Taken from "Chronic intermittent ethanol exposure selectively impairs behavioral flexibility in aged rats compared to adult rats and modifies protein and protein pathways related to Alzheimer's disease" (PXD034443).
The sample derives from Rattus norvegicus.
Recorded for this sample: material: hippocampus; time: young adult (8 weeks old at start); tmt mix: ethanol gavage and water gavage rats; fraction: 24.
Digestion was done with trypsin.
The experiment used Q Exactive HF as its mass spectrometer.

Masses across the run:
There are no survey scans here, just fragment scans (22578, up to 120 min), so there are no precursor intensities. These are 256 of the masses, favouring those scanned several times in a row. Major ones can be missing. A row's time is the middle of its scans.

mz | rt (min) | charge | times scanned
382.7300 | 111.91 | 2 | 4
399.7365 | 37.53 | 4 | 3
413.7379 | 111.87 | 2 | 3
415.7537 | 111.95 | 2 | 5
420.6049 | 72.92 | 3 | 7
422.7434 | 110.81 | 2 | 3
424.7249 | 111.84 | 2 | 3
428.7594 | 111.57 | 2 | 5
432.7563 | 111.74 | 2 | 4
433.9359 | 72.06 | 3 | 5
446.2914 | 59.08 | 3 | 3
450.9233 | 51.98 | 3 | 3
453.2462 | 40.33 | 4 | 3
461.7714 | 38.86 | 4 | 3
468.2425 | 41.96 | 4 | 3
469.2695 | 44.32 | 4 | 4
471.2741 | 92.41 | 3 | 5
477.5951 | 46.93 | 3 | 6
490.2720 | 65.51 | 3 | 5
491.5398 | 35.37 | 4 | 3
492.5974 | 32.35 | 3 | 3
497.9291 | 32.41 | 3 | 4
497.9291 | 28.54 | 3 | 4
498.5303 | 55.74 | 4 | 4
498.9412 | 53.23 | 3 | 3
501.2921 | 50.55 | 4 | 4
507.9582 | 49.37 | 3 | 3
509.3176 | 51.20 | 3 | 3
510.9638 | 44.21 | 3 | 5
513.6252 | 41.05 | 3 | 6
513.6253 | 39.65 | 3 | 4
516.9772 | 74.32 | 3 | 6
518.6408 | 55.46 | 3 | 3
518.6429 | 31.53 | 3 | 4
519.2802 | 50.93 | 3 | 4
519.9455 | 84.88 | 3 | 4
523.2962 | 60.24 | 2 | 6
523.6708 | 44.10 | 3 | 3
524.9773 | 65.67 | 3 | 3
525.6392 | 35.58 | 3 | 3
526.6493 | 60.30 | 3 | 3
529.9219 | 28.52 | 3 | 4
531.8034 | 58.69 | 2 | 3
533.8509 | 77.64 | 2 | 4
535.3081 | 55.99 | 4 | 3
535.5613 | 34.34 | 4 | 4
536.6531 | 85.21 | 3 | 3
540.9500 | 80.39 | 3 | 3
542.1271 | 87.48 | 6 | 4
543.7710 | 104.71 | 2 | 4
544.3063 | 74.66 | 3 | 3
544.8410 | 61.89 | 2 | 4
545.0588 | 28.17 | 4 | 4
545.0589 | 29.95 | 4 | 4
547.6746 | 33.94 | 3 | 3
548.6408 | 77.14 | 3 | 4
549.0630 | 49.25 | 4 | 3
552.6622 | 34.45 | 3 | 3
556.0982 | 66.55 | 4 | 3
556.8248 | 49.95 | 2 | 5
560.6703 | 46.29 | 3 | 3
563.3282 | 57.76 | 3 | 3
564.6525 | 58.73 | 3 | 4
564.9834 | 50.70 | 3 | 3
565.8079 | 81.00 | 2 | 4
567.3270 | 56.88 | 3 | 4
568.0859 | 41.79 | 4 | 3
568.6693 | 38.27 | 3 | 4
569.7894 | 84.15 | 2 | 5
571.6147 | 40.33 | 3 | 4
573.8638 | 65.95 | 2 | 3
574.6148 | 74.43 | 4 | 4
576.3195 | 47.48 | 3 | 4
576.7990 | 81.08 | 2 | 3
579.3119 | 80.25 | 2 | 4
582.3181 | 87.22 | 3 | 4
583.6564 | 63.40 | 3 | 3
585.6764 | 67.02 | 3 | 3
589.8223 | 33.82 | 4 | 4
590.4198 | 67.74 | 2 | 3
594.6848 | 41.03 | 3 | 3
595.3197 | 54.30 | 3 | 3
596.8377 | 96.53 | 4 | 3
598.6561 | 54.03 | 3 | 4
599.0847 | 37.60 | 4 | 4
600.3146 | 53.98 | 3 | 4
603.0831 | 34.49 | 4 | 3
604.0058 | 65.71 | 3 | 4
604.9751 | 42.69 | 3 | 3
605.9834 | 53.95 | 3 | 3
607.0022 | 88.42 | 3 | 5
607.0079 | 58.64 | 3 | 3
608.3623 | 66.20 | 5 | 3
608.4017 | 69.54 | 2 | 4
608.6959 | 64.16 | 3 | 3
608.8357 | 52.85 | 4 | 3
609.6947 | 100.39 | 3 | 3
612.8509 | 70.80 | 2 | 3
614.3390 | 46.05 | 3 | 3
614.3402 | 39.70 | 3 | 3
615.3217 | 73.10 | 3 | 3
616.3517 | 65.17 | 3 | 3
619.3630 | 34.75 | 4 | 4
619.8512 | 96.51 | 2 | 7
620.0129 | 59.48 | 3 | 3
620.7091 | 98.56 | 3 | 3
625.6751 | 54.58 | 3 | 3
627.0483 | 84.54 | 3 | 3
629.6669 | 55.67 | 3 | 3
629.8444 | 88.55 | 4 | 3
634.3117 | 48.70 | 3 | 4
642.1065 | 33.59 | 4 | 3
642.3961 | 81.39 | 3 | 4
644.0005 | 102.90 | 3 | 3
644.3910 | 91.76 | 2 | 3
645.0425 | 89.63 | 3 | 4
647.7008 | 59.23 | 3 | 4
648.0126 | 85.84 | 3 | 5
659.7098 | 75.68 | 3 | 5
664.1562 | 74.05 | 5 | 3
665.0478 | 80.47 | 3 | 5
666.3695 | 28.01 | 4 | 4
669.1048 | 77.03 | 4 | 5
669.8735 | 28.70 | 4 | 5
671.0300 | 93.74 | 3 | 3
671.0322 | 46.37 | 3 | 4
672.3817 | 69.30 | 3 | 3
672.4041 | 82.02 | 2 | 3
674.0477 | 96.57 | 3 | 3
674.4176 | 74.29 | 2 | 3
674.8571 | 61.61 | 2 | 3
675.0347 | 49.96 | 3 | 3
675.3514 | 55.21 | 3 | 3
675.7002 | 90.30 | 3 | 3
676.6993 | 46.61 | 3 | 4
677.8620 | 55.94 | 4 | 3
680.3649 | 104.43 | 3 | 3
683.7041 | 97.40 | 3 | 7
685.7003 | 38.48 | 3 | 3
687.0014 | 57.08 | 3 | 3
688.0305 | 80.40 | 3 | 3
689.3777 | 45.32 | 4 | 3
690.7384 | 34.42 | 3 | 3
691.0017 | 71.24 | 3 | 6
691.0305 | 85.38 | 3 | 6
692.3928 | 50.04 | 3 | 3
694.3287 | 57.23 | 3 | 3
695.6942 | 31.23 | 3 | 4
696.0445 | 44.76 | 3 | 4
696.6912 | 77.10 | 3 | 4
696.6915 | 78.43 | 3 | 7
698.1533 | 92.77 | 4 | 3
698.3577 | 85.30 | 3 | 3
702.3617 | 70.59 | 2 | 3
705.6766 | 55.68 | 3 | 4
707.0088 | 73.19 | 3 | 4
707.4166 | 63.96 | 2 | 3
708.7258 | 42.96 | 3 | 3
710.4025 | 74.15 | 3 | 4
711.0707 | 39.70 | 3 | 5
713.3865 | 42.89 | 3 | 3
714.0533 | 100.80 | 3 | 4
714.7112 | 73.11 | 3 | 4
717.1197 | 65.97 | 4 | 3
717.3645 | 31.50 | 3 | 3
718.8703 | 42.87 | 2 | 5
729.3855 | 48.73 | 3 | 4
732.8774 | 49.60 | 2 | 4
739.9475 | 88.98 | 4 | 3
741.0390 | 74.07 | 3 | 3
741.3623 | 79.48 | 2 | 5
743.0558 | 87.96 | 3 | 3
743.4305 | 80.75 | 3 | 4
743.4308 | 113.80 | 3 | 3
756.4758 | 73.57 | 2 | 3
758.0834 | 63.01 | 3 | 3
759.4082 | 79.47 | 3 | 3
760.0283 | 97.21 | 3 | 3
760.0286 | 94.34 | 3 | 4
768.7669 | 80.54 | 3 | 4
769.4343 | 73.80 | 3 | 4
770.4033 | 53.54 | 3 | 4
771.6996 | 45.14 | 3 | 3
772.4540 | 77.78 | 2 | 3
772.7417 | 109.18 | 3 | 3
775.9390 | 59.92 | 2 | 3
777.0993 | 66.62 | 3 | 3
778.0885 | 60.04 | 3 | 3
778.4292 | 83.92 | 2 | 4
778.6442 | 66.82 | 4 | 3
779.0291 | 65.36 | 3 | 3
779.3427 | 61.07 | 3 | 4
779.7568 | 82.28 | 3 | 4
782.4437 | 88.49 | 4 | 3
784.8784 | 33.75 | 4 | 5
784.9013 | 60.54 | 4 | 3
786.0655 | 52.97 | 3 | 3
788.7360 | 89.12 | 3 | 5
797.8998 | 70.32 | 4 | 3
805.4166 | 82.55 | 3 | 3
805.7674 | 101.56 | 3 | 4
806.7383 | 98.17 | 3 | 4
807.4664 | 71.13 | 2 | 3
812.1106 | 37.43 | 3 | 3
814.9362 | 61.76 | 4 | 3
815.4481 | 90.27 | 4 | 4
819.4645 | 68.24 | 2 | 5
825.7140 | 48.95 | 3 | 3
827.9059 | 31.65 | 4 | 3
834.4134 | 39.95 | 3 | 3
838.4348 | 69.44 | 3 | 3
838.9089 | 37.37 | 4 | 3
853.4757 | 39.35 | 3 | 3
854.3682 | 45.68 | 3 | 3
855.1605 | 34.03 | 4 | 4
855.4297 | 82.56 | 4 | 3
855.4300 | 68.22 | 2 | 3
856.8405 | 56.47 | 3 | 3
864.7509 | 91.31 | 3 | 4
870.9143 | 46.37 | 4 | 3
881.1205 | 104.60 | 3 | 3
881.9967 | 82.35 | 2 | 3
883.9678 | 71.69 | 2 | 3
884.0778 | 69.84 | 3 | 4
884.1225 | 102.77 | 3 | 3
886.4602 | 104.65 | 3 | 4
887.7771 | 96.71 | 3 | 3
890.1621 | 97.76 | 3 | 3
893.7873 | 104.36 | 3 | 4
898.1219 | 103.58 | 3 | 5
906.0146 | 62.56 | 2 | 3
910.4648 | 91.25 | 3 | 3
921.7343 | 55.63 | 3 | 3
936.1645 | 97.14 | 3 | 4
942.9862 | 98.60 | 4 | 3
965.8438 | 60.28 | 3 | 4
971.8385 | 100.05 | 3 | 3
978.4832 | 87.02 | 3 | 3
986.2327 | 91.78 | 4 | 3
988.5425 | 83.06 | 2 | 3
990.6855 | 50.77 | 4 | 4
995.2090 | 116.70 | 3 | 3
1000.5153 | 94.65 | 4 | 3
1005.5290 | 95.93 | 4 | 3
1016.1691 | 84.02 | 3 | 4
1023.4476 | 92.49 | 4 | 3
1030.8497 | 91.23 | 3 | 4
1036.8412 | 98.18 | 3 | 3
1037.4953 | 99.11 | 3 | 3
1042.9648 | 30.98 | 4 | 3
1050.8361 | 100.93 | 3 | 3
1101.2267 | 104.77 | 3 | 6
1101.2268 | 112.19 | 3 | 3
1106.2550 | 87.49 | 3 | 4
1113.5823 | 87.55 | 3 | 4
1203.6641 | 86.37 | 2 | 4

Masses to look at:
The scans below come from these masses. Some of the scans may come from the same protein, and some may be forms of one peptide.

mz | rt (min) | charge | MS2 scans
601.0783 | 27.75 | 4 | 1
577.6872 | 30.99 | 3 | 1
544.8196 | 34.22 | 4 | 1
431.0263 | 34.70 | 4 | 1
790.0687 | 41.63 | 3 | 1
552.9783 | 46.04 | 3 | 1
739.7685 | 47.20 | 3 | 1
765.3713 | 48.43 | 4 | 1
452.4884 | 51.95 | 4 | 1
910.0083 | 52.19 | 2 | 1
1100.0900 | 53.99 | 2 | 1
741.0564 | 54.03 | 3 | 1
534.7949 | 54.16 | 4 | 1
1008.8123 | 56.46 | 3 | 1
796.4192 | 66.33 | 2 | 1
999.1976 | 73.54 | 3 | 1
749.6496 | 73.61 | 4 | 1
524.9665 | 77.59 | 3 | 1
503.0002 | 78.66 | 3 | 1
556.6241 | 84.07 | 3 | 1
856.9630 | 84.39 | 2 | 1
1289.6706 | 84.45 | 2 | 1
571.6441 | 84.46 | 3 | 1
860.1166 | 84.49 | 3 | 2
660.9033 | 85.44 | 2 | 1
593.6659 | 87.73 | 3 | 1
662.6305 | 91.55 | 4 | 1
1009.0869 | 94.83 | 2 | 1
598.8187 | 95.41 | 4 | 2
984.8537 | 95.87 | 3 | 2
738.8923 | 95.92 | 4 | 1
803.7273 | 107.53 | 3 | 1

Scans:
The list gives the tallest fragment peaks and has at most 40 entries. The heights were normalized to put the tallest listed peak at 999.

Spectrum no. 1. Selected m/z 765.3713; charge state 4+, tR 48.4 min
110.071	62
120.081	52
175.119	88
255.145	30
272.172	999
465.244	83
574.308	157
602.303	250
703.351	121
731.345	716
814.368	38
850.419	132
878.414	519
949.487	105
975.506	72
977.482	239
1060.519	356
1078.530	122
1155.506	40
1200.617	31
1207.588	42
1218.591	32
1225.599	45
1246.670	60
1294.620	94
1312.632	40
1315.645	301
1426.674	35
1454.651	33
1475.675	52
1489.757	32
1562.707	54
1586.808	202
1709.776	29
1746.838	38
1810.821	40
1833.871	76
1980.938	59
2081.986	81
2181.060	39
Candidate: [TMTpro]-C[Carbamidomethyl]HEFVTFSC[Carbamidomethyl]PGADK[TMTpro]GPASDDPR, secure
Assignments:
272.172  y2
731.345  b3
878.414  b4
1060.519  b6-H2O
602.303  b2
977.482  b5
1586.808  y13
574.308  a2
850.419  a4
1078.530  b6
703.351  a3
949.487  a5
1294.620  b8-H2O
175.119  y1
465.244  b1
2081.986  y17
1833.871  y15
110.071  H immonium
1246.670  y9
1980.938  y16
120.081  F immonium
1225.599  b7
1207.588  b7-H2O
1312.632  b8
2181.060  y18
1746.838  y14
814.368  y8
1454.651  b9-H2O
1489.757  y12
255.145  y2-NH3

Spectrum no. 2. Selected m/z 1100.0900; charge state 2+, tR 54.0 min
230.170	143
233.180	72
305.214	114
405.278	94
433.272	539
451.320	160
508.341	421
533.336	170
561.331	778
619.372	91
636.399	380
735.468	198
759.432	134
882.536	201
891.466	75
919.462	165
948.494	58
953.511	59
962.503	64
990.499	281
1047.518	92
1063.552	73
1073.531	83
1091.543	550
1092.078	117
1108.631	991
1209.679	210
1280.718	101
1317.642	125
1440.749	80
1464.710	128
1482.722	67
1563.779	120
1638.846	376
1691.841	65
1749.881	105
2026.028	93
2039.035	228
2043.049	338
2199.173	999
Candidate: [TMTpro]-QQPTC[Carbamidomethyl]ATPEFVQGK[TMTpro], secure
Assignments:
2199.173  p
1108.631  y7
561.331  b2
1091.543  b7
433.272  b1
508.341  y2
636.399  y3
1638.846  y12
990.499  b6
1209.679  y8
882.536  y5
735.468  y4
533.336  a2
919.462  b5
451.320  y1
759.432  b4
1464.710  b10
1317.642  b9
1563.779  b11
305.214  cleaved tag
1749.881  y13-NH3
1280.718  y9
405.278  a1
619.372  y3-NH3
1073.531  b7-H2O
1440.749  y10
891.466  a5
1063.552  a7
1691.841  b12
962.503  a6

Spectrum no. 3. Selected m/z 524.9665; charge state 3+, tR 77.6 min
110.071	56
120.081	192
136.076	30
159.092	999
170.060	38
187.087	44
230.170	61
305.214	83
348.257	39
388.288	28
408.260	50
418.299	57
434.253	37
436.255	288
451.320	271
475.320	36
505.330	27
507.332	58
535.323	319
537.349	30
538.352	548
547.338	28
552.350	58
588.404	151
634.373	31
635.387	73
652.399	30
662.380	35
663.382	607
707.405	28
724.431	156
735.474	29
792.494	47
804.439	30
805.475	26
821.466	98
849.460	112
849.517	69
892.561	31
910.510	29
Candidate: [TMTpro]-MVQWWSK[TMTpro], secure
Assignments:
159.092  W immonium
663.382  b3
538.352  y2
535.323  b2
436.255  b1
451.320  y1
724.431  y3
849.460  b4
821.466  a4
305.214  cleaved tag
635.387  a3
507.332  a2
408.260  a1
910.510  y4
707.405  y3-NH3

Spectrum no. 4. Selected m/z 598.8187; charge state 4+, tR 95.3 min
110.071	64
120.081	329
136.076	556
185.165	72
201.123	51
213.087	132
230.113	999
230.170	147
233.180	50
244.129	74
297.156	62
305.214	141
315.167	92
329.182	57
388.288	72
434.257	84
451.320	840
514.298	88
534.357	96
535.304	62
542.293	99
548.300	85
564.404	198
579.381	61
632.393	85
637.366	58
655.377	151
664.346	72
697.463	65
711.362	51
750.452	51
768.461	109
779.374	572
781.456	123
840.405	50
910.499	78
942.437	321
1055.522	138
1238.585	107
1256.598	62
Candidate: [TMTpro]-ETEDYLNSLLEGC[Carbamidomethyl]LK[TMTpro], secure
Assignments:
451.320  y1
779.374  b4
136.076  Y immonium
942.437  b5
564.404  y2
305.214  cleaved tag
1055.522  b6
781.456  y4
1238.585  b8-H2O
315.167  internal LNS
434.257  b1
910.499  y5
664.346  b3
535.304  b2
1256.598  b8
297.156  internal LNS-H2O
201.123  internal SL

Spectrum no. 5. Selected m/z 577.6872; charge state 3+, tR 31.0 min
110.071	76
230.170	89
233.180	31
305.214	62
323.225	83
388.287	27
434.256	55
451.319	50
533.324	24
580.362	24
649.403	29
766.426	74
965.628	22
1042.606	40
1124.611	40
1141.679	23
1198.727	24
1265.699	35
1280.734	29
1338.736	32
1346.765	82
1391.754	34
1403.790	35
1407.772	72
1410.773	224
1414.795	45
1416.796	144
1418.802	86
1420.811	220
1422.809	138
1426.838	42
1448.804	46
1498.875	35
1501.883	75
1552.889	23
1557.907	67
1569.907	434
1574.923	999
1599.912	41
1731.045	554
Candidate: [TMTpro]-EVK[TMTpro]GEEK[TMTpro], probable
Assignments:
1731.045  p
766.426  y4
305.214  cleaved tag
434.256  b1
451.319  y1
649.403  y6++
1280.734  b6
533.324  b2
580.362  y2
1198.727  y5
965.628  b3

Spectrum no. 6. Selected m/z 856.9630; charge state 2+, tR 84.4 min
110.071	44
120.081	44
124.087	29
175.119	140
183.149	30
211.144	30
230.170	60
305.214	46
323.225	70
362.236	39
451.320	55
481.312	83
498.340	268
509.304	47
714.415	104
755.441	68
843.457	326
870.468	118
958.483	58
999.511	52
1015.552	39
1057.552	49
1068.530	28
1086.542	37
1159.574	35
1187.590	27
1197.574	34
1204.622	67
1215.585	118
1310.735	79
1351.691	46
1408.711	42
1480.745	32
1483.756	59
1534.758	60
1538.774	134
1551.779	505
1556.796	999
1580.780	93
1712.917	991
Candidate: [TMTpro]-GFFVDESEPLLR, secure
Assignments:
1712.917  p
843.457  y7
498.340  y4
175.119  y1
870.468  b5
1215.585  b8
714.415  y6
481.312  a2
755.441  b4
1204.622  y10
958.483  y8
999.511  b6
1057.552  y9
509.304  b2
305.214  cleaved tag
1351.691  y11
120.081  F immonium
362.236  b1
1086.542  b7
1197.574  b8-H2O
1068.530  b7-H2O
1187.590  y10-NH3

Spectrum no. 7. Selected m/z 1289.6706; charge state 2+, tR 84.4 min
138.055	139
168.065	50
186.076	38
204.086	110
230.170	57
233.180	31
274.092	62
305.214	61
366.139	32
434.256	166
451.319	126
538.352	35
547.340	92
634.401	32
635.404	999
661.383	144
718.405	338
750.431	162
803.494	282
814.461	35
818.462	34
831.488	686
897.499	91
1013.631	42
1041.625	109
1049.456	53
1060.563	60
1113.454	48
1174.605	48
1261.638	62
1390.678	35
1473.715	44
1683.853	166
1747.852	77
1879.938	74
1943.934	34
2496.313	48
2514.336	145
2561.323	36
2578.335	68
Candidate: [TMTpro]-ELNGLPIM[Oxidation]ESNYFDPSK[TMTpro], secure
Assignments:
635.404  y3
831.488  b5
718.405  b4
803.494  a5
434.256  b1
1683.853  y12-CH4SO
750.431  y4
661.383  b3
451.319  y1
1041.625  b7
547.340  b2
897.499  y5
1747.852  y12
1879.938  b14-CH4SO
2578.335  p
1261.638  y8
305.214  cleaved tag
1060.563  y6
1174.605  y7
1473.715  y10-CH4SO
1013.631  a7
538.352  y2
1390.678  y9
814.461  b5-NH3
1943.934  b14

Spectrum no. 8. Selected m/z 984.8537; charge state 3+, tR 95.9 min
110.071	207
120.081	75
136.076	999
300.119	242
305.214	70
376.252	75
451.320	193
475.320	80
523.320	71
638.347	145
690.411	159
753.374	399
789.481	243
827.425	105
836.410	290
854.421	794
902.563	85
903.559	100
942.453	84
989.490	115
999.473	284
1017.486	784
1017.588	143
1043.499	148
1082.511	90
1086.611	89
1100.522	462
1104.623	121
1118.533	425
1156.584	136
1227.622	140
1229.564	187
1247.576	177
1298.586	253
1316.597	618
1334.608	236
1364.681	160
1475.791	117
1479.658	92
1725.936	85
Candidate: [TMTpro]-AVSQVLDSLEEIHALTDC[Carbamidomethyl]SEK[TMTpro], secure
Assignments:
1017.486  y15-NH3++
789.481  b5
110.071  H immonium
451.320  y1
1364.681  y9
690.411  b4
1043.499  y6
1017.588  b7
1227.622  y8
1156.584  y7
1104.623  b8
1475.791  b11
827.425  y4
1086.611  b8-H2O
1725.936  b13
902.563  b6
942.453  y5
475.320  b2
376.252  b1
305.214  cleaved tag

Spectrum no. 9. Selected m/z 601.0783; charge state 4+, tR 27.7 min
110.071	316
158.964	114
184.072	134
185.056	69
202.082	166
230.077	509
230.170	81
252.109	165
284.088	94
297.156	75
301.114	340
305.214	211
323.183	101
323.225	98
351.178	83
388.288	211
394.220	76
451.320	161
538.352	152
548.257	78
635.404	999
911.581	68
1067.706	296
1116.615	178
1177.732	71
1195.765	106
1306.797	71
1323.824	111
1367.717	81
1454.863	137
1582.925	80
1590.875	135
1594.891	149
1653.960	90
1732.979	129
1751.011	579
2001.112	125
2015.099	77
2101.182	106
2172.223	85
Candidate: NDAVGGHPAQMQQK[TMTpro]PSK[TMTpro], secure
Assignments:
635.404  y3
1751.011  y10
230.077  b2
301.114  b3
110.071  H immonium
1067.706  y4
305.214  cleaved tag
202.082  a2
252.109  internal GGH
451.320  y1
538.352  y2
1454.863  y7
1323.824  y6
2101.182  y14
1195.765  y5
284.088  b3-NH3
1653.960  y9
2172.223  y15
351.178  internal VGGH
1582.925  y8
297.156  internal PAQ
1306.797  y6-NH3

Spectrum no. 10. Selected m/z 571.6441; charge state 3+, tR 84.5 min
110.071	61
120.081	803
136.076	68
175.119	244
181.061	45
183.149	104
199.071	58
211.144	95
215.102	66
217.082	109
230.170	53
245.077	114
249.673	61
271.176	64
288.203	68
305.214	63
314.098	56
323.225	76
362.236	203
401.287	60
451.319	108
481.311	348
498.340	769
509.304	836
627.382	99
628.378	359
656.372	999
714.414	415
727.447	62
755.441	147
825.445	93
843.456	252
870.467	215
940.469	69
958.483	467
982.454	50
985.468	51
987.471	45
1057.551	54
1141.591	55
The same neutral mass as scan 6, at another charge and at about the same time. Recurring here: scan 6's b4, b5, y1, y4, y6, y7, y8 and y9.
Candidate: [TMTpro]-GFFVDESEPLLR, secure
Assignments:
656.372  b3
509.304  b2
120.081  F immonium
498.340  y4
958.483  y8
714.414  y6
628.378  a3
481.311  a2
843.456  y7
175.119  y1
870.467  b5
362.236  b1
755.441  b4
245.077  internal DE
217.082  internal ES
183.149  internal PL-CO
627.382  y5
211.144  internal PL
825.445  y7-H2O
940.469  y8-H2O
288.203  y2
215.102  internal VD
271.176  y2-NH3
305.214  cleaved tag
727.447  a4
249.673  y4++
401.287  y3
199.071  internal ES-H2O
1057.551  y9

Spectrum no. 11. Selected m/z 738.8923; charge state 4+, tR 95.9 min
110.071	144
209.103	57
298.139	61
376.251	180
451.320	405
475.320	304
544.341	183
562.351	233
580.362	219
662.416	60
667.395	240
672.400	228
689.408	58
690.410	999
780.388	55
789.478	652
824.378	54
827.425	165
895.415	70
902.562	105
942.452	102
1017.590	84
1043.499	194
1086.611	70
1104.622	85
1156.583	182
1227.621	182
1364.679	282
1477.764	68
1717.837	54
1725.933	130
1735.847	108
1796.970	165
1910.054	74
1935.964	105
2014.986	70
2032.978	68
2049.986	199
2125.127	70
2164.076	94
The same neutral mass as scan 8, in a different charge state and at about the same time. The peaks in common include scan 8's b13, y1, y4, y5, y6, y7, y8 and y9.
Candidate: [TMTpro]-AVSQVLDSLEEIHALTDC[Carbamidomethyl]SEK[TMTpro], secure
Assignments:
690.410  b4
789.478  b5
451.320  y1
475.320  b2
1364.679  y9
667.395  y3
562.351  b3
672.400  b4-H2O
580.362  y2
1043.499  y6
544.341  b3-H2O
1227.621  y8
1156.583  y7
376.251  b1
827.425  y4
1796.970  b14
110.071  H immonium
1725.933  b13
1735.847  y12
902.562  b6
1935.964  y14
942.452  y5
2164.076  y16
1104.622  b8
1017.590  b7
1910.054  b15
1086.611  b8-H2O
1477.764  y10
2032.978  y15-H2O
662.416  a4
209.103  internal HA
1717.837  y12-H2O

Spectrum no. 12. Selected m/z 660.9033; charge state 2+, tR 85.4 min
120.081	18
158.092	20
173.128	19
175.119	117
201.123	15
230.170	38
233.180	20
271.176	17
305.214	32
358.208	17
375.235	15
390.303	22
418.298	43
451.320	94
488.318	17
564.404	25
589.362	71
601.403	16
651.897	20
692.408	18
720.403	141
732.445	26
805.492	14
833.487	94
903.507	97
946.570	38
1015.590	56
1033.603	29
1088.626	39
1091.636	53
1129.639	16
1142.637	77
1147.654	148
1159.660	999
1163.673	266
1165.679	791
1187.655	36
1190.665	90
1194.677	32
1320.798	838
Candidate: [TMTpro]-LGNMILSLR, secure
Assignments:
1320.798  p
720.403  b4
175.119  y1
903.507  y8
833.487  b5
589.362  b3
1015.590  b7-H2O
418.298  b1
946.570  b6
305.214  cleaved tag
1033.603  b7
732.445  y6
390.303  a1
158.092  y1-NH3
651.897  p-H2O++
692.408  a4
488.318  y4
358.208  y3-NH3
271.176  y2-NH3
601.403  y5
375.235  y3
805.492  a5

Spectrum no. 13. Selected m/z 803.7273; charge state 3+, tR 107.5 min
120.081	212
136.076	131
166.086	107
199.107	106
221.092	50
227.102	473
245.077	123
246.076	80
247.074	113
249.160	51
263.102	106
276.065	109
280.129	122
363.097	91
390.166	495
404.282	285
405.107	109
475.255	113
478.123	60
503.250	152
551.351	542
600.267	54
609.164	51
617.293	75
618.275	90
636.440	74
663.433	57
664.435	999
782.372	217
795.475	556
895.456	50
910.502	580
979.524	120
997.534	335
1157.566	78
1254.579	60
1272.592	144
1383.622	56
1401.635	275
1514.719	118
Candidate: [TMTpro]-VFIMDSC[Carbamidomethyl]DELIPEYLNF, secure
Assignments:
664.435  b3
910.502  b5
795.475  b4
551.351  b2
390.166  internal PEY
227.102  internal PE
997.534  b6
404.282  b1
1401.635  b9
782.372  y6
120.081  F immonium
503.250  internal IPEY
1272.592  b8
136.076  Y immonium
245.077  internal DE
280.129  y2
979.524  b6-H2O
1514.719  b10
247.074  internal MD
405.107  internal C[Carbamidomethyl]DE
276.065  internal C[Carbamidomethyl]D
166.086  y1
263.102  y2-NH3
199.107  internal PE-CO
363.097  internal DSC[Carbamidomethyl]
1157.566  b7
617.293  internal PEYLN
636.440  a3
1254.579  b8-H2O
478.123  internal DSC[Carbamidomethyl]D
1383.622  b9-H2O
895.456  y7

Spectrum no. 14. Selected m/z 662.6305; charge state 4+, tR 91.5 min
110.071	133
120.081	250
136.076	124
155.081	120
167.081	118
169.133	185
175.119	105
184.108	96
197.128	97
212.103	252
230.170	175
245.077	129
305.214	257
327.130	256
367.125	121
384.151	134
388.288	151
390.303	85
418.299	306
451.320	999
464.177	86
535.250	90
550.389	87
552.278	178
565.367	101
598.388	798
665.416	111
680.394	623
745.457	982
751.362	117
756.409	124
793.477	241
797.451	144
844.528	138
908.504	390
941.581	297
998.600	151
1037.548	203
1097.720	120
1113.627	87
Candidate: [TMTpro]-IFDIDEAEEAIK[TMTpro]DVK[TMTpro], secure
Assignments:
451.320  y1
680.394  b3
908.504  b5
418.299  b1
305.214  cleaved tag
120.081  F immonium
793.477  b4
1037.548  b6
1097.720  y4
665.416  y3
565.367  b2
550.389  y2
390.303  a1

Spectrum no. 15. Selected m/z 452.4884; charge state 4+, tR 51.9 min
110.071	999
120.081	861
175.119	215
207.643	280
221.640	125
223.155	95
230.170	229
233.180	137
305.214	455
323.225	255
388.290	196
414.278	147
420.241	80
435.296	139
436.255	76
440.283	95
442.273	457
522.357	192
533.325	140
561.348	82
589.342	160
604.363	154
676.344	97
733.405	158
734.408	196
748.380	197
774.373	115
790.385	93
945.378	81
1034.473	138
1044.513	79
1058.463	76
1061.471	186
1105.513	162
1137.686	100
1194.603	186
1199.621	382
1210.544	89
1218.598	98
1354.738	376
Candidate: not identified

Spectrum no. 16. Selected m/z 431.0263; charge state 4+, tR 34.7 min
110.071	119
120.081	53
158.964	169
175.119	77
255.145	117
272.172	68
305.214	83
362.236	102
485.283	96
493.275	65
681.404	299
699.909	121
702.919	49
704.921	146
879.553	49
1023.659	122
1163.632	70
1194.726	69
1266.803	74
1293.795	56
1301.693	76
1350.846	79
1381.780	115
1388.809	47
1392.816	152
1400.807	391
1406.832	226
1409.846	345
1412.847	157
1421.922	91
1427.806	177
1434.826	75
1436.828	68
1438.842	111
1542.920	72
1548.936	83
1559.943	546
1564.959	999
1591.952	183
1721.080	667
Candidate: [TMTpro]-FK[TMTpro]RPVNVPR, probable
Assignments:
1721.080  p
681.404  y6
1023.659  b3-NH3
255.145  y2-NH3
485.283  y4
305.214  cleaved tag
1350.846  b6
175.119  y1
272.172  y2
120.081  F immonium

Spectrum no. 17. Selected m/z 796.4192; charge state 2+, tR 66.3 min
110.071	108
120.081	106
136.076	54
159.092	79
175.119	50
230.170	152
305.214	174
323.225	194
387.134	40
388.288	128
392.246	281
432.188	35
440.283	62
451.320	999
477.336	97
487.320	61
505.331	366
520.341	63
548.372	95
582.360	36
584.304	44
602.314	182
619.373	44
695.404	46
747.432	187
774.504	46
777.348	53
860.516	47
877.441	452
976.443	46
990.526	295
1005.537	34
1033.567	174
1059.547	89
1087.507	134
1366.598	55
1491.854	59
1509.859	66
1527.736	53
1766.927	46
Candidate: [TMTpro]-SLPC[Carbamidomethyl]DIC[Trioxidation]K[TMTpro], probable
Assignments:
451.320  y1
877.441  b5
505.331  b2
990.526  b6
392.246  b1
602.314  y2
305.214  cleaved tag
1087.507  y6
477.336  a2
487.320  b2-H2O
584.304  y2-H2O

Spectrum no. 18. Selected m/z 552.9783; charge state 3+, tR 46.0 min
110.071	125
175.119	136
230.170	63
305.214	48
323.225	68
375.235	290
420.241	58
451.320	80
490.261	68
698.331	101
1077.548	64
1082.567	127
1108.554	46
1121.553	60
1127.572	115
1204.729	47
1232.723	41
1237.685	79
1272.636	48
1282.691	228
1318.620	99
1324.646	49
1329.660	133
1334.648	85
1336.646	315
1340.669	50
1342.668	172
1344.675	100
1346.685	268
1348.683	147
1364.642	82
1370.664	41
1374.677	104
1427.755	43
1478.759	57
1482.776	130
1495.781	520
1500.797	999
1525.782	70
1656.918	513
Candidate: [TMTpro]-DK[TMTpro]WEDLSR, probable
Assignments:
1656.918  p
375.235  y3
1282.691  b5
175.119  y1
1237.685  y7
490.261  y4
420.241  b1
305.214  cleaved tag

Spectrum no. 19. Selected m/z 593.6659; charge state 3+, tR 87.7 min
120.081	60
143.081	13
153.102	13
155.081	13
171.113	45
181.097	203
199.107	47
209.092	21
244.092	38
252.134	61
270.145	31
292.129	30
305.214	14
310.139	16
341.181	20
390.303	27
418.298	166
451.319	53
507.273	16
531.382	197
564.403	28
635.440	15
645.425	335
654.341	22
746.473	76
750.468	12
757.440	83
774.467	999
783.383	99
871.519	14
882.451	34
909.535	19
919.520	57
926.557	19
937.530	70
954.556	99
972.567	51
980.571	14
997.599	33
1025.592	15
Candidate: [TMTpro]-SDFEVFDALK[TMTpro], probable
Assignments:
783.383  b4
120.081  F immonium
451.319  y1
882.451  b5
564.403  y2
654.341  b3
507.273  b2
635.440  y3
305.214  cleaved tag
750.468  y4

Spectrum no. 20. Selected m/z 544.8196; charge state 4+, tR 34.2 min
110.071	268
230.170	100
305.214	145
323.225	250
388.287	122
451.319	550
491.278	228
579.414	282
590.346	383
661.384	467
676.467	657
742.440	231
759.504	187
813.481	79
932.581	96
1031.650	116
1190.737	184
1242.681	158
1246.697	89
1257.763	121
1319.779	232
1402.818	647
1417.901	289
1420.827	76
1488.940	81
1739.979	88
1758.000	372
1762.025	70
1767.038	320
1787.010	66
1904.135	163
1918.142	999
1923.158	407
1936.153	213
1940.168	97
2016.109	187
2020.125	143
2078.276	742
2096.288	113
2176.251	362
Candidate: [TMTpro]-VGTPHFMAPEVVK[TMTpro]R, uncertain
Assignments:
2176.251  p
110.071  H immonium
1242.681  b9
305.214  cleaved tag
1031.650  y6

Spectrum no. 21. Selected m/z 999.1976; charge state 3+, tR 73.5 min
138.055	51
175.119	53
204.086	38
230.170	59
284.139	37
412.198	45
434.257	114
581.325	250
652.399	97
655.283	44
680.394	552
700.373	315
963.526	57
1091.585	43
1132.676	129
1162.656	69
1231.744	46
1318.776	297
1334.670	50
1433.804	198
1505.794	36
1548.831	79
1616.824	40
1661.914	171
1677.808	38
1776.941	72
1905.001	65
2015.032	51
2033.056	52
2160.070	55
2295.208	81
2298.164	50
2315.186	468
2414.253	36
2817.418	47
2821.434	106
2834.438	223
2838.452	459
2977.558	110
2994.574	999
Candidate: [TMTpro]-EFVPWQQDLDDSVK[TMTpro]PTQQAR, secure
Assignments:
680.394  b3
700.373  y6
1318.776  y9
581.325  b2
1433.804  y10
1661.914  y12
1132.676  y7
434.257  b1
652.399  a3
1548.831  y11
1776.941  y13
1905.001  y14
963.526  b5
175.119  y1
2033.056  y15
2015.032  y15-H2O
1334.670  b8
2298.164  y17-H2O
1231.744  y8
412.198  internal PWQ
655.283  internal PWQQD
1091.585  b6
1677.808  b11
284.139  internal PW

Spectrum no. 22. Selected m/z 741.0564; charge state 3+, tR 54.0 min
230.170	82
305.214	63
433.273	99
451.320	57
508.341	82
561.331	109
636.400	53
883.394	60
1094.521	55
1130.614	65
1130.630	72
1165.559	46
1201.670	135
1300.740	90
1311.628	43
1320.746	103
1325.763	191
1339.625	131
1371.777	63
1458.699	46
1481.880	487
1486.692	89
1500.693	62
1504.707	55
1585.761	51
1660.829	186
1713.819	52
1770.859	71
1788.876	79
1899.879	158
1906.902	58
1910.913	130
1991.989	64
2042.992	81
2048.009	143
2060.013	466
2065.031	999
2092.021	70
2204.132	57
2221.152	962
Against scan 2, the neutral mass is about 21.98 Da heavier. Recurring here: scan 2's b1, b2, y1, y2 and y3. Moved by the same mass: scan 2's b9 to 1339.625, b10 to 1486.692, b11 to 1585.761, b12 to 1713.819, y7 to 1130.614.
Candidate: [TMTpro]-QQPTC[Carbamidomethyl]ATPEFVQGK[TMTpro] with a sodium ion in place of a proton (+21.982 Da); the site is not settled, probable
Assignments:
2221.152  p
1660.829  y12
1339.625  b9
561.331  b2
433.273  b1
1486.692  b10
508.341  y2
1788.876  y13
1130.614  y7
305.214  cleaved tag
451.320  y1
636.400  y3
1713.819  b12
1585.761  b11
1458.699  a10
1311.628  a9

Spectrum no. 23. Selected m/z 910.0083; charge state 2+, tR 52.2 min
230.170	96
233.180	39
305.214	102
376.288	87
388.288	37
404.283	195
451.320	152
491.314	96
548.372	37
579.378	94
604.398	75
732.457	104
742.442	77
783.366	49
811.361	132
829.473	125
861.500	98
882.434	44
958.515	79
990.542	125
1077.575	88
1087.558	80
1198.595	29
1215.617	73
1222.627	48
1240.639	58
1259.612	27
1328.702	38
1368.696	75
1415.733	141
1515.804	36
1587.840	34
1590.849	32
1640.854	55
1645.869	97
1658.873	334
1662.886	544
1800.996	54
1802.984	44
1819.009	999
Candidate: [TMTpro]-VSLQEESYQK[TMTpro], secure
Assignments:
1819.009  p
404.283  b1
451.320  y1
1415.733  y9
829.473  y4
990.542  b6
732.457  b4
305.214  cleaved tag
861.500  b5
491.314  b2
579.378  y2
1077.575  b7
376.288  a1
1087.558  y6
958.515  y5
742.442  y3
604.398  b3
1368.696  b9
1215.617  y7
1240.639  b8
1222.627  b8-H2O
1328.702  y8
1198.595  y7-NH3

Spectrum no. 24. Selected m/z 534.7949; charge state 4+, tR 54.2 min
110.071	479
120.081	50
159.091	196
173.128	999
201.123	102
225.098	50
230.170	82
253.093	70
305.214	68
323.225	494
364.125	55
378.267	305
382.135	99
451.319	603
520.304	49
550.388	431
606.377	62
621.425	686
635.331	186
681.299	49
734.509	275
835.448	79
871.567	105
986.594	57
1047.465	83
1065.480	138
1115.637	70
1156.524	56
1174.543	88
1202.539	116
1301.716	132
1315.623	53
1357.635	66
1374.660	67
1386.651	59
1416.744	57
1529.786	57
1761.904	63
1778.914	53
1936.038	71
Candidate: [TMTpro]-SLTNDWEDHLAVK[TMTpro], secure
Assignments:
621.425  y3
451.319  y1
110.071  H immonium
550.388  y2
734.509  y4
159.091  W immonium
1301.716  y8
871.567  y5
382.135  internal EDH
835.448  b5
253.093  internal DH
1115.637  y7
305.214  cleaved tag
606.377  b3
986.594  y6
1416.744  y9
364.125  internal EDH-H2O
225.098  internal DH-CO

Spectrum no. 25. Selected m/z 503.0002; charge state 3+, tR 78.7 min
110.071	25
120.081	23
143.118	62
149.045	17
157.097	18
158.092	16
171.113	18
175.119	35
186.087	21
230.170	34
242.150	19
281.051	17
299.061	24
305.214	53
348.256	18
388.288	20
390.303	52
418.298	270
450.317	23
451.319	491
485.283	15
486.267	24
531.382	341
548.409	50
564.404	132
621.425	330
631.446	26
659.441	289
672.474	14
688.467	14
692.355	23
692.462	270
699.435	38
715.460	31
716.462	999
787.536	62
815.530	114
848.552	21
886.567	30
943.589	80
Candidate: [TMTpro]-LLQGVAGLK[TMTpro], secure
Assignments:
716.462  b4
451.319  y1
531.382  b2
621.425  y3
659.441  b3
692.462  y4
418.298  b1
564.404  y2
815.530  b5
943.589  b7
143.118  internal VA-CO
787.536  a5
305.214  cleaved tag
390.303  a1
699.435  b4-NH3
886.567  b6
631.446  a3
186.087  internal QG
848.552  y6
242.150  internal LQ
157.097  internal GV
171.113  internal VA
158.092  internal QG-CO
688.467  a4

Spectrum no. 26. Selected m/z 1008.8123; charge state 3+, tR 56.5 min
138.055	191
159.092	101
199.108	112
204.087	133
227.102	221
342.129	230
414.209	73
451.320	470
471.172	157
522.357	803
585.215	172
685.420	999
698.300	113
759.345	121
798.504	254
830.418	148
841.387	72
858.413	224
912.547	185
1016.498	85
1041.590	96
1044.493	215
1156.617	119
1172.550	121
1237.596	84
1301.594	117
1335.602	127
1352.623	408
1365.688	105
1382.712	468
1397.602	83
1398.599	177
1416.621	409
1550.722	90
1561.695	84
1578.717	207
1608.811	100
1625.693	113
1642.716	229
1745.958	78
Candidate: QREPTM[Oxidation]VWQEDPEPEDENLYAK[TMTpro], probable; else QREP[Oxidation]TMVWQEDPEPEDENLYAK[TMTpro], outside chance
Same sequence; the site is what is uncertain.
Assignments (best match):
685.420  y3
522.357  y2
451.320  y1
1382.712  y9
1416.621  b11
1352.623  b11-CH4SO
798.504  y4
342.129  internal EDP
1642.716  b13
858.413  b7
227.102  internal EP
1044.493  b8
1578.717  b13-CH4SO
912.547  y5
1398.599  b11-H2O
585.215  internal PEDEN
471.172  internal EDPE
830.418  a7
759.345  b6
1172.550  b9
1156.617  y7
1301.594  b10
698.300  internal PEDENL
1625.693  b13-NH3
199.108  internal PT
1365.688  y9-NH3
159.092  W immonium
1608.811  y11
1041.590  y6
1016.498  a8
1237.596  b10-CH4SO
414.209  b3
841.387  b7-NH3

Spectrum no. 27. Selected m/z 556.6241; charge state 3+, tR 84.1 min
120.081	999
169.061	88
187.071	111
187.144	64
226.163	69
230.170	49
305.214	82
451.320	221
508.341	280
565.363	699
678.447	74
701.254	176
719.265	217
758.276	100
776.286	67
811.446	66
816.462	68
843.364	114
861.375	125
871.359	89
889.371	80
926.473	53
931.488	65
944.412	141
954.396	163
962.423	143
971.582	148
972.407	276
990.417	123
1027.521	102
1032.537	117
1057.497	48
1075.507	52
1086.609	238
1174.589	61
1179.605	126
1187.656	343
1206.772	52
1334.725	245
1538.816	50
Candidate: not identified

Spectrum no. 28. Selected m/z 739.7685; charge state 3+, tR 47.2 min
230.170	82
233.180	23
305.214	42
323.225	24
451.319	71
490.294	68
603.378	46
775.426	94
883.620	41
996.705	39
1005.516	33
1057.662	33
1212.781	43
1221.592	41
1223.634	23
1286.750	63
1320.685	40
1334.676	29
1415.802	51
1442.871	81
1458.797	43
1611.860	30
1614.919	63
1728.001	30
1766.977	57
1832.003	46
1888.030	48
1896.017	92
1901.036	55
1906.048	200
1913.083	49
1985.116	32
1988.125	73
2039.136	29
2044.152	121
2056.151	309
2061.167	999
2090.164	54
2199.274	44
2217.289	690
Candidate: [TMTpro]-GQIGN[Deamidated]TESELK[TMTpro]K[TMTpro], secure
Assignments:
2217.289  p
775.426  b5
1442.871  y7
451.319  y1
490.294  b2
1614.919  y9
1766.977  b11
603.378  b3
1212.781  y5
305.214  cleaved tag
1221.592  b9
883.620  y2
996.705  y3
1005.516  b7
1728.001  y10
1334.676  b10

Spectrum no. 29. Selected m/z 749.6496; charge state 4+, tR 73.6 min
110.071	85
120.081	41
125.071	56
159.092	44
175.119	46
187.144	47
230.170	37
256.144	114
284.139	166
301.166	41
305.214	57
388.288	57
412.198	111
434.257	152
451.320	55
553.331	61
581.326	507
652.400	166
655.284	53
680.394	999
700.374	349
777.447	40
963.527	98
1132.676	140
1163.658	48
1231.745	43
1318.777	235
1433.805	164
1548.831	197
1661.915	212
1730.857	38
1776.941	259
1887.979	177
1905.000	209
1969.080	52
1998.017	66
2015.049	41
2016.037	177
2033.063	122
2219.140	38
Same neutral mass as scan 21, in a different charge state and at about the same time. Recurring here: scan 21's y8, y9, y10, y11, y12, y13, y14 and y15.
Candidate: [TMTpro]-EFVPWQQDLDDSVK[TMTpro]PTQQAR, secure
Assignments:
680.394  b3
581.326  b2
700.374  y6
1776.941  y13
1318.777  y9
1661.915  y12
1905.000  y14
1548.831  y11
2016.037  y15-NH3
1887.979  y14-NH3
284.139  internal PW
652.400  a3
1433.805  y10
434.257  b1
1132.676  y7
2033.063  y15
256.144  internal PW-CO
412.198  internal PWQ
963.527  b5
553.331  a2
305.214  cleaved tag
655.284  internal PWQQD
175.119  y1
159.092  W immonium
1231.745  y8
120.081  F immonium
2015.049  y15-H2O
777.447  b4
2219.140  y16

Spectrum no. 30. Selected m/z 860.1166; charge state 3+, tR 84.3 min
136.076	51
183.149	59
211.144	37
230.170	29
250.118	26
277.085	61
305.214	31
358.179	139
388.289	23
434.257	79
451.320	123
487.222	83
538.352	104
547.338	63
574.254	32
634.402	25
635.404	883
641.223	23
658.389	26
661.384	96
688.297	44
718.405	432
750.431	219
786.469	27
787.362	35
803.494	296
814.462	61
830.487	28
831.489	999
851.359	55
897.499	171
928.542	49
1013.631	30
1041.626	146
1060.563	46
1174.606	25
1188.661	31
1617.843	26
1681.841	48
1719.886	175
Same neutral mass as scan 7, in a different charge state and at about the same time. The peaks in common include that scan's b7, y1, y2, y3, y4, y5, y6 and y7.
Candidate: [TMTpro]-ELNGLPIM[Oxidation]ESNYFDPSK[TMTpro], secure
Assignments:
831.489  b5
635.404  y3
718.405  b4
803.494  a5
750.431  y4
897.499  y5
1041.626  b7
358.179  internal PIM[Oxidation]
451.320  y1
538.352  y2
661.384  b3
487.222  internal PIM[Oxidation]E
434.257  b1
547.338  b2
277.085  internal M[Oxidation]E
814.462  b5-NH3
183.149  internal LP-CO
136.076  Y immonium
928.542  b6
1681.841  b12
1060.563  y6
688.297  internal PIM[Oxidation]ESN
211.144  internal LP
574.254  internal PIM[Oxidation]ES
305.214  cleaved tag
1188.661  b8
1013.631  a7
1617.843  b12-CH4SO
1174.606  y7

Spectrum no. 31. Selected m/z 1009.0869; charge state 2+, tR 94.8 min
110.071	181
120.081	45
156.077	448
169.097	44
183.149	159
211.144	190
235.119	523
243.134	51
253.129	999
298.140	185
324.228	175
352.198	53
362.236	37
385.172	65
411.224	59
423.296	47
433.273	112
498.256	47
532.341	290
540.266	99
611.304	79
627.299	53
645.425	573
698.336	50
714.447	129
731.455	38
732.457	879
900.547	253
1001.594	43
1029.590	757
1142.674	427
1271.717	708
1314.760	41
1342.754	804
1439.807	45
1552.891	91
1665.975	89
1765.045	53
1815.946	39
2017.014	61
Candidate: [TMTpro]-GAVISPAELEAPILVPH, secure
Assignments:
253.129  y2
732.457  b5
1342.754  b11
1029.590  b8
1271.717  b10
645.425  b4
235.119  y2-H2O
156.077  y1
1142.674  b9
532.341  b3
900.547  b7
211.144  internal PI
298.140  internal PAE
110.071  H immonium
324.228  internal PIL
183.149  internal PI-CO
714.447  b5-H2O
433.273  b2
540.266  internal PAELE
1552.891  b13
1665.975  b14
611.304  internal PAELEA
385.172  internal SPAE
411.224  internal PAEL
1765.045  b15
352.198  y3
243.134  internal EL
423.296  internal PILV
1439.807  b12
169.097  internal PA
1001.594  a8
1314.760  a11
362.236  b1

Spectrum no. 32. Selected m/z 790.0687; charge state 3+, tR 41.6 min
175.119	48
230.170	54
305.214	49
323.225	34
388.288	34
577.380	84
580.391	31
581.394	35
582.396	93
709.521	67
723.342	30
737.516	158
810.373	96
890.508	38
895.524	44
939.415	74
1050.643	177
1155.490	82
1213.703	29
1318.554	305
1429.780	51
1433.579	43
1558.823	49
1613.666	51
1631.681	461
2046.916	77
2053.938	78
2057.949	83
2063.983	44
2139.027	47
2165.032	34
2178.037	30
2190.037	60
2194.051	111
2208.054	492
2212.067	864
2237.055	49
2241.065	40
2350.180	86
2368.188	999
Candidate: [TMTpro]-K[TMTpro]PTDYSEESSTSWSR, secure
Assignments:
2368.188  p
1631.681  y14
1318.554  y11
1050.643  b4
737.516  b1
810.373  y7
1155.490  y10
939.415  y8
709.521  a1
1429.780  b7
1613.666  y14-H2O
1558.823  b8
305.214  cleaved tag
175.119  y1
1433.579  y12
723.342  y6
1213.703  b5

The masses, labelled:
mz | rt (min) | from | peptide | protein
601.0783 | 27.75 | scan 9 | NDAVGGHPAQMQQK[TMTpro]PSK[TMTpro] | Cnst
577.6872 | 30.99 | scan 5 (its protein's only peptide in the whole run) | [TMTpro]-EVK[TMTpro]GEEK[TMTpro] | Chgb (rests on one peptide)
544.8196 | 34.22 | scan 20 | [TMTpro]-VGTPHFMAPEVVK[TMTpro]R (uncertain) | Cask, if the peptide is right
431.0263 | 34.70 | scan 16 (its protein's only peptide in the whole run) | [TMTpro]-FK[TMTpro]RPVNVPR | Frrs1l (rests on one peptide)
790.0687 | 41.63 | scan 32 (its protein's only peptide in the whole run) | [TMTpro]-K[TMTpro]PTDYSEESSTSWSR | Cwf19l2 (rests on one peptide)
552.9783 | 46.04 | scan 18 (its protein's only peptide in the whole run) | [TMTpro]-DK[TMTpro]WEDLSR | Eif2b3 (rests on one peptide)
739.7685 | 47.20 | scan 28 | [TMTpro]-GQIGN[Deamidated]TESELK[TMTpro]K[TMTpro] | Gdap1
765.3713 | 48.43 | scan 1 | [TMTpro]-C[Carbamidomethyl]HEFVTFSC[Carbamidomethyl]PGADK[TMTpro]GPASDDPR | Prkcb
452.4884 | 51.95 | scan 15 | unassigned | -
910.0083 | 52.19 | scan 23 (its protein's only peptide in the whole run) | [TMTpro]-VSLQEESYQK[TMTpro] | Pde4b (rests on one peptide)
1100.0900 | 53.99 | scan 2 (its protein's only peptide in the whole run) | [TMTpro]-QQPTC[Carbamidomethyl]ATPEFVQGK[TMTpro] | Lingo1 (rests on one peptide)
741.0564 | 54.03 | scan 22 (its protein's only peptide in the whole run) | [TMTpro]-QQPTC[Carbamidomethyl]ATPEFVQGK[TMTpro], carrying a sodium ion in place of a proton (+21.982 Da) at an undetermined site | Lingo1 (rests on one peptide)
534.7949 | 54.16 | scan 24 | [TMTpro]-SLTNDWEDHLAVK[TMTpro] | Hsp90ab1
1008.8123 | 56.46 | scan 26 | QREPTM[Oxidation]VWQEDPEPEDENLYAK[TMTpro] (site uncertain) | Ndufb11
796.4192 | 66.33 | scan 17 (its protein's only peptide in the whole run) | [TMTpro]-SLPC[Carbamidomethyl]DIC[Trioxidation]K[TMTpro] | Psap (rests on one peptide)
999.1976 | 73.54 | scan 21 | [TMTpro]-EFVPWQQDLDDSVK[TMTpro]PTQQAR | Prkab2
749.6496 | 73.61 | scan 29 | [TMTpro]-EFVPWQQDLDDSVK[TMTpro]PTQQAR | Prkab2
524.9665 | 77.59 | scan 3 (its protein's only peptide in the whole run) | [TMTpro]-MVQWWSK[TMTpro] | Nt5c3b (rests on one peptide)
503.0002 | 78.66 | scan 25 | [TMTpro]-LLQGVAGLK[TMTpro] | Cnst
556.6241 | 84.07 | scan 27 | unassigned | -
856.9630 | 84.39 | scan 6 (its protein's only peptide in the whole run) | [TMTpro]-GFFVDESEPLLR | Tnfrsf21 (rests on one peptide)
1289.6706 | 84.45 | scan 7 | [TMTpro]-ELNGLPIM[Oxidation]ESNYFDPSK[TMTpro] | Ndufb11
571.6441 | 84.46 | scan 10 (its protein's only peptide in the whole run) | [TMTpro]-GFFVDESEPLLR | Tnfrsf21 (rests on one peptide)
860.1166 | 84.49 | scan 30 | [TMTpro]-ELNGLPIM[Oxidation]ESNYFDPSK[TMTpro] | Ndufb11
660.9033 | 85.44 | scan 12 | [TMTpro]-LGNMILSLR | Gdap1
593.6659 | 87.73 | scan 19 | [TMTpro]-SDFEVFDALK[TMTpro] | Prkab2
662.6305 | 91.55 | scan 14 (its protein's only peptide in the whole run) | [TMTpro]-IFDIDEAEEAIK[TMTpro]DVK[TMTpro] | Eif2s2 (rests on one peptide)
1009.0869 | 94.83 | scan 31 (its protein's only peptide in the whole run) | [TMTpro]-GAVISPAELEAPILVPH | Vps52 (rests on one peptide)
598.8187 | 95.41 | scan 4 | [TMTpro]-ETEDYLNSLLEGC[Carbamidomethyl]LK[TMTpro] | Cnst
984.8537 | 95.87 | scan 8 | [TMTpro]-AVSQVLDSLEEIHALTDC[Carbamidomethyl]SEK[TMTpro] | Cask
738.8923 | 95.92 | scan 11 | [TMTpro]-AVSQVLDSLEEIHALTDC[Carbamidomethyl]SEK[TMTpro] | Cask
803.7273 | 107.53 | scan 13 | [TMTpro]-VFIMDSC[Carbamidomethyl]DELIPEYLNF | Hsp90ab1

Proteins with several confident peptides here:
- Scans 4, 9 and 25: 3 peptides of Consortin, connexin sorting protein (Cnst, A0A8I5ZKG8). These scans cover residues 603-617, 688-704 and 772-780 of its 786 residues.
- Scans 7, 26 and 30: 2 peptides of NADH dehydrogenase [ubiquinone] 1 beta subcomplex subunit 11, mitochondrial (Ndufb11, A6JZT7). These scans cover residues 46-67 and 128-144 of its 151 residues.
- Scans 12 and 28: 2 peptides of Ganglioside-induced differentiation-associated protein 1 (Gdap1, D4A5X7). These scans cover residues 226-237 and 408-416 of its 422 residues.
- Scans 13 and 24: 2 peptides of Heat shock protein HSP 90-beta (Hsp90ab1, P34058). These scans cover residues 307-319 and 360-376 of its 724 residues.
- Scans 19, 21 and 29: 2 peptides of 5'-AMP-activated protein kinase subunit beta-2 (Prkab2, Q9QZH4). These scans cover residues 57-76 and 157-166 of its 271 residues.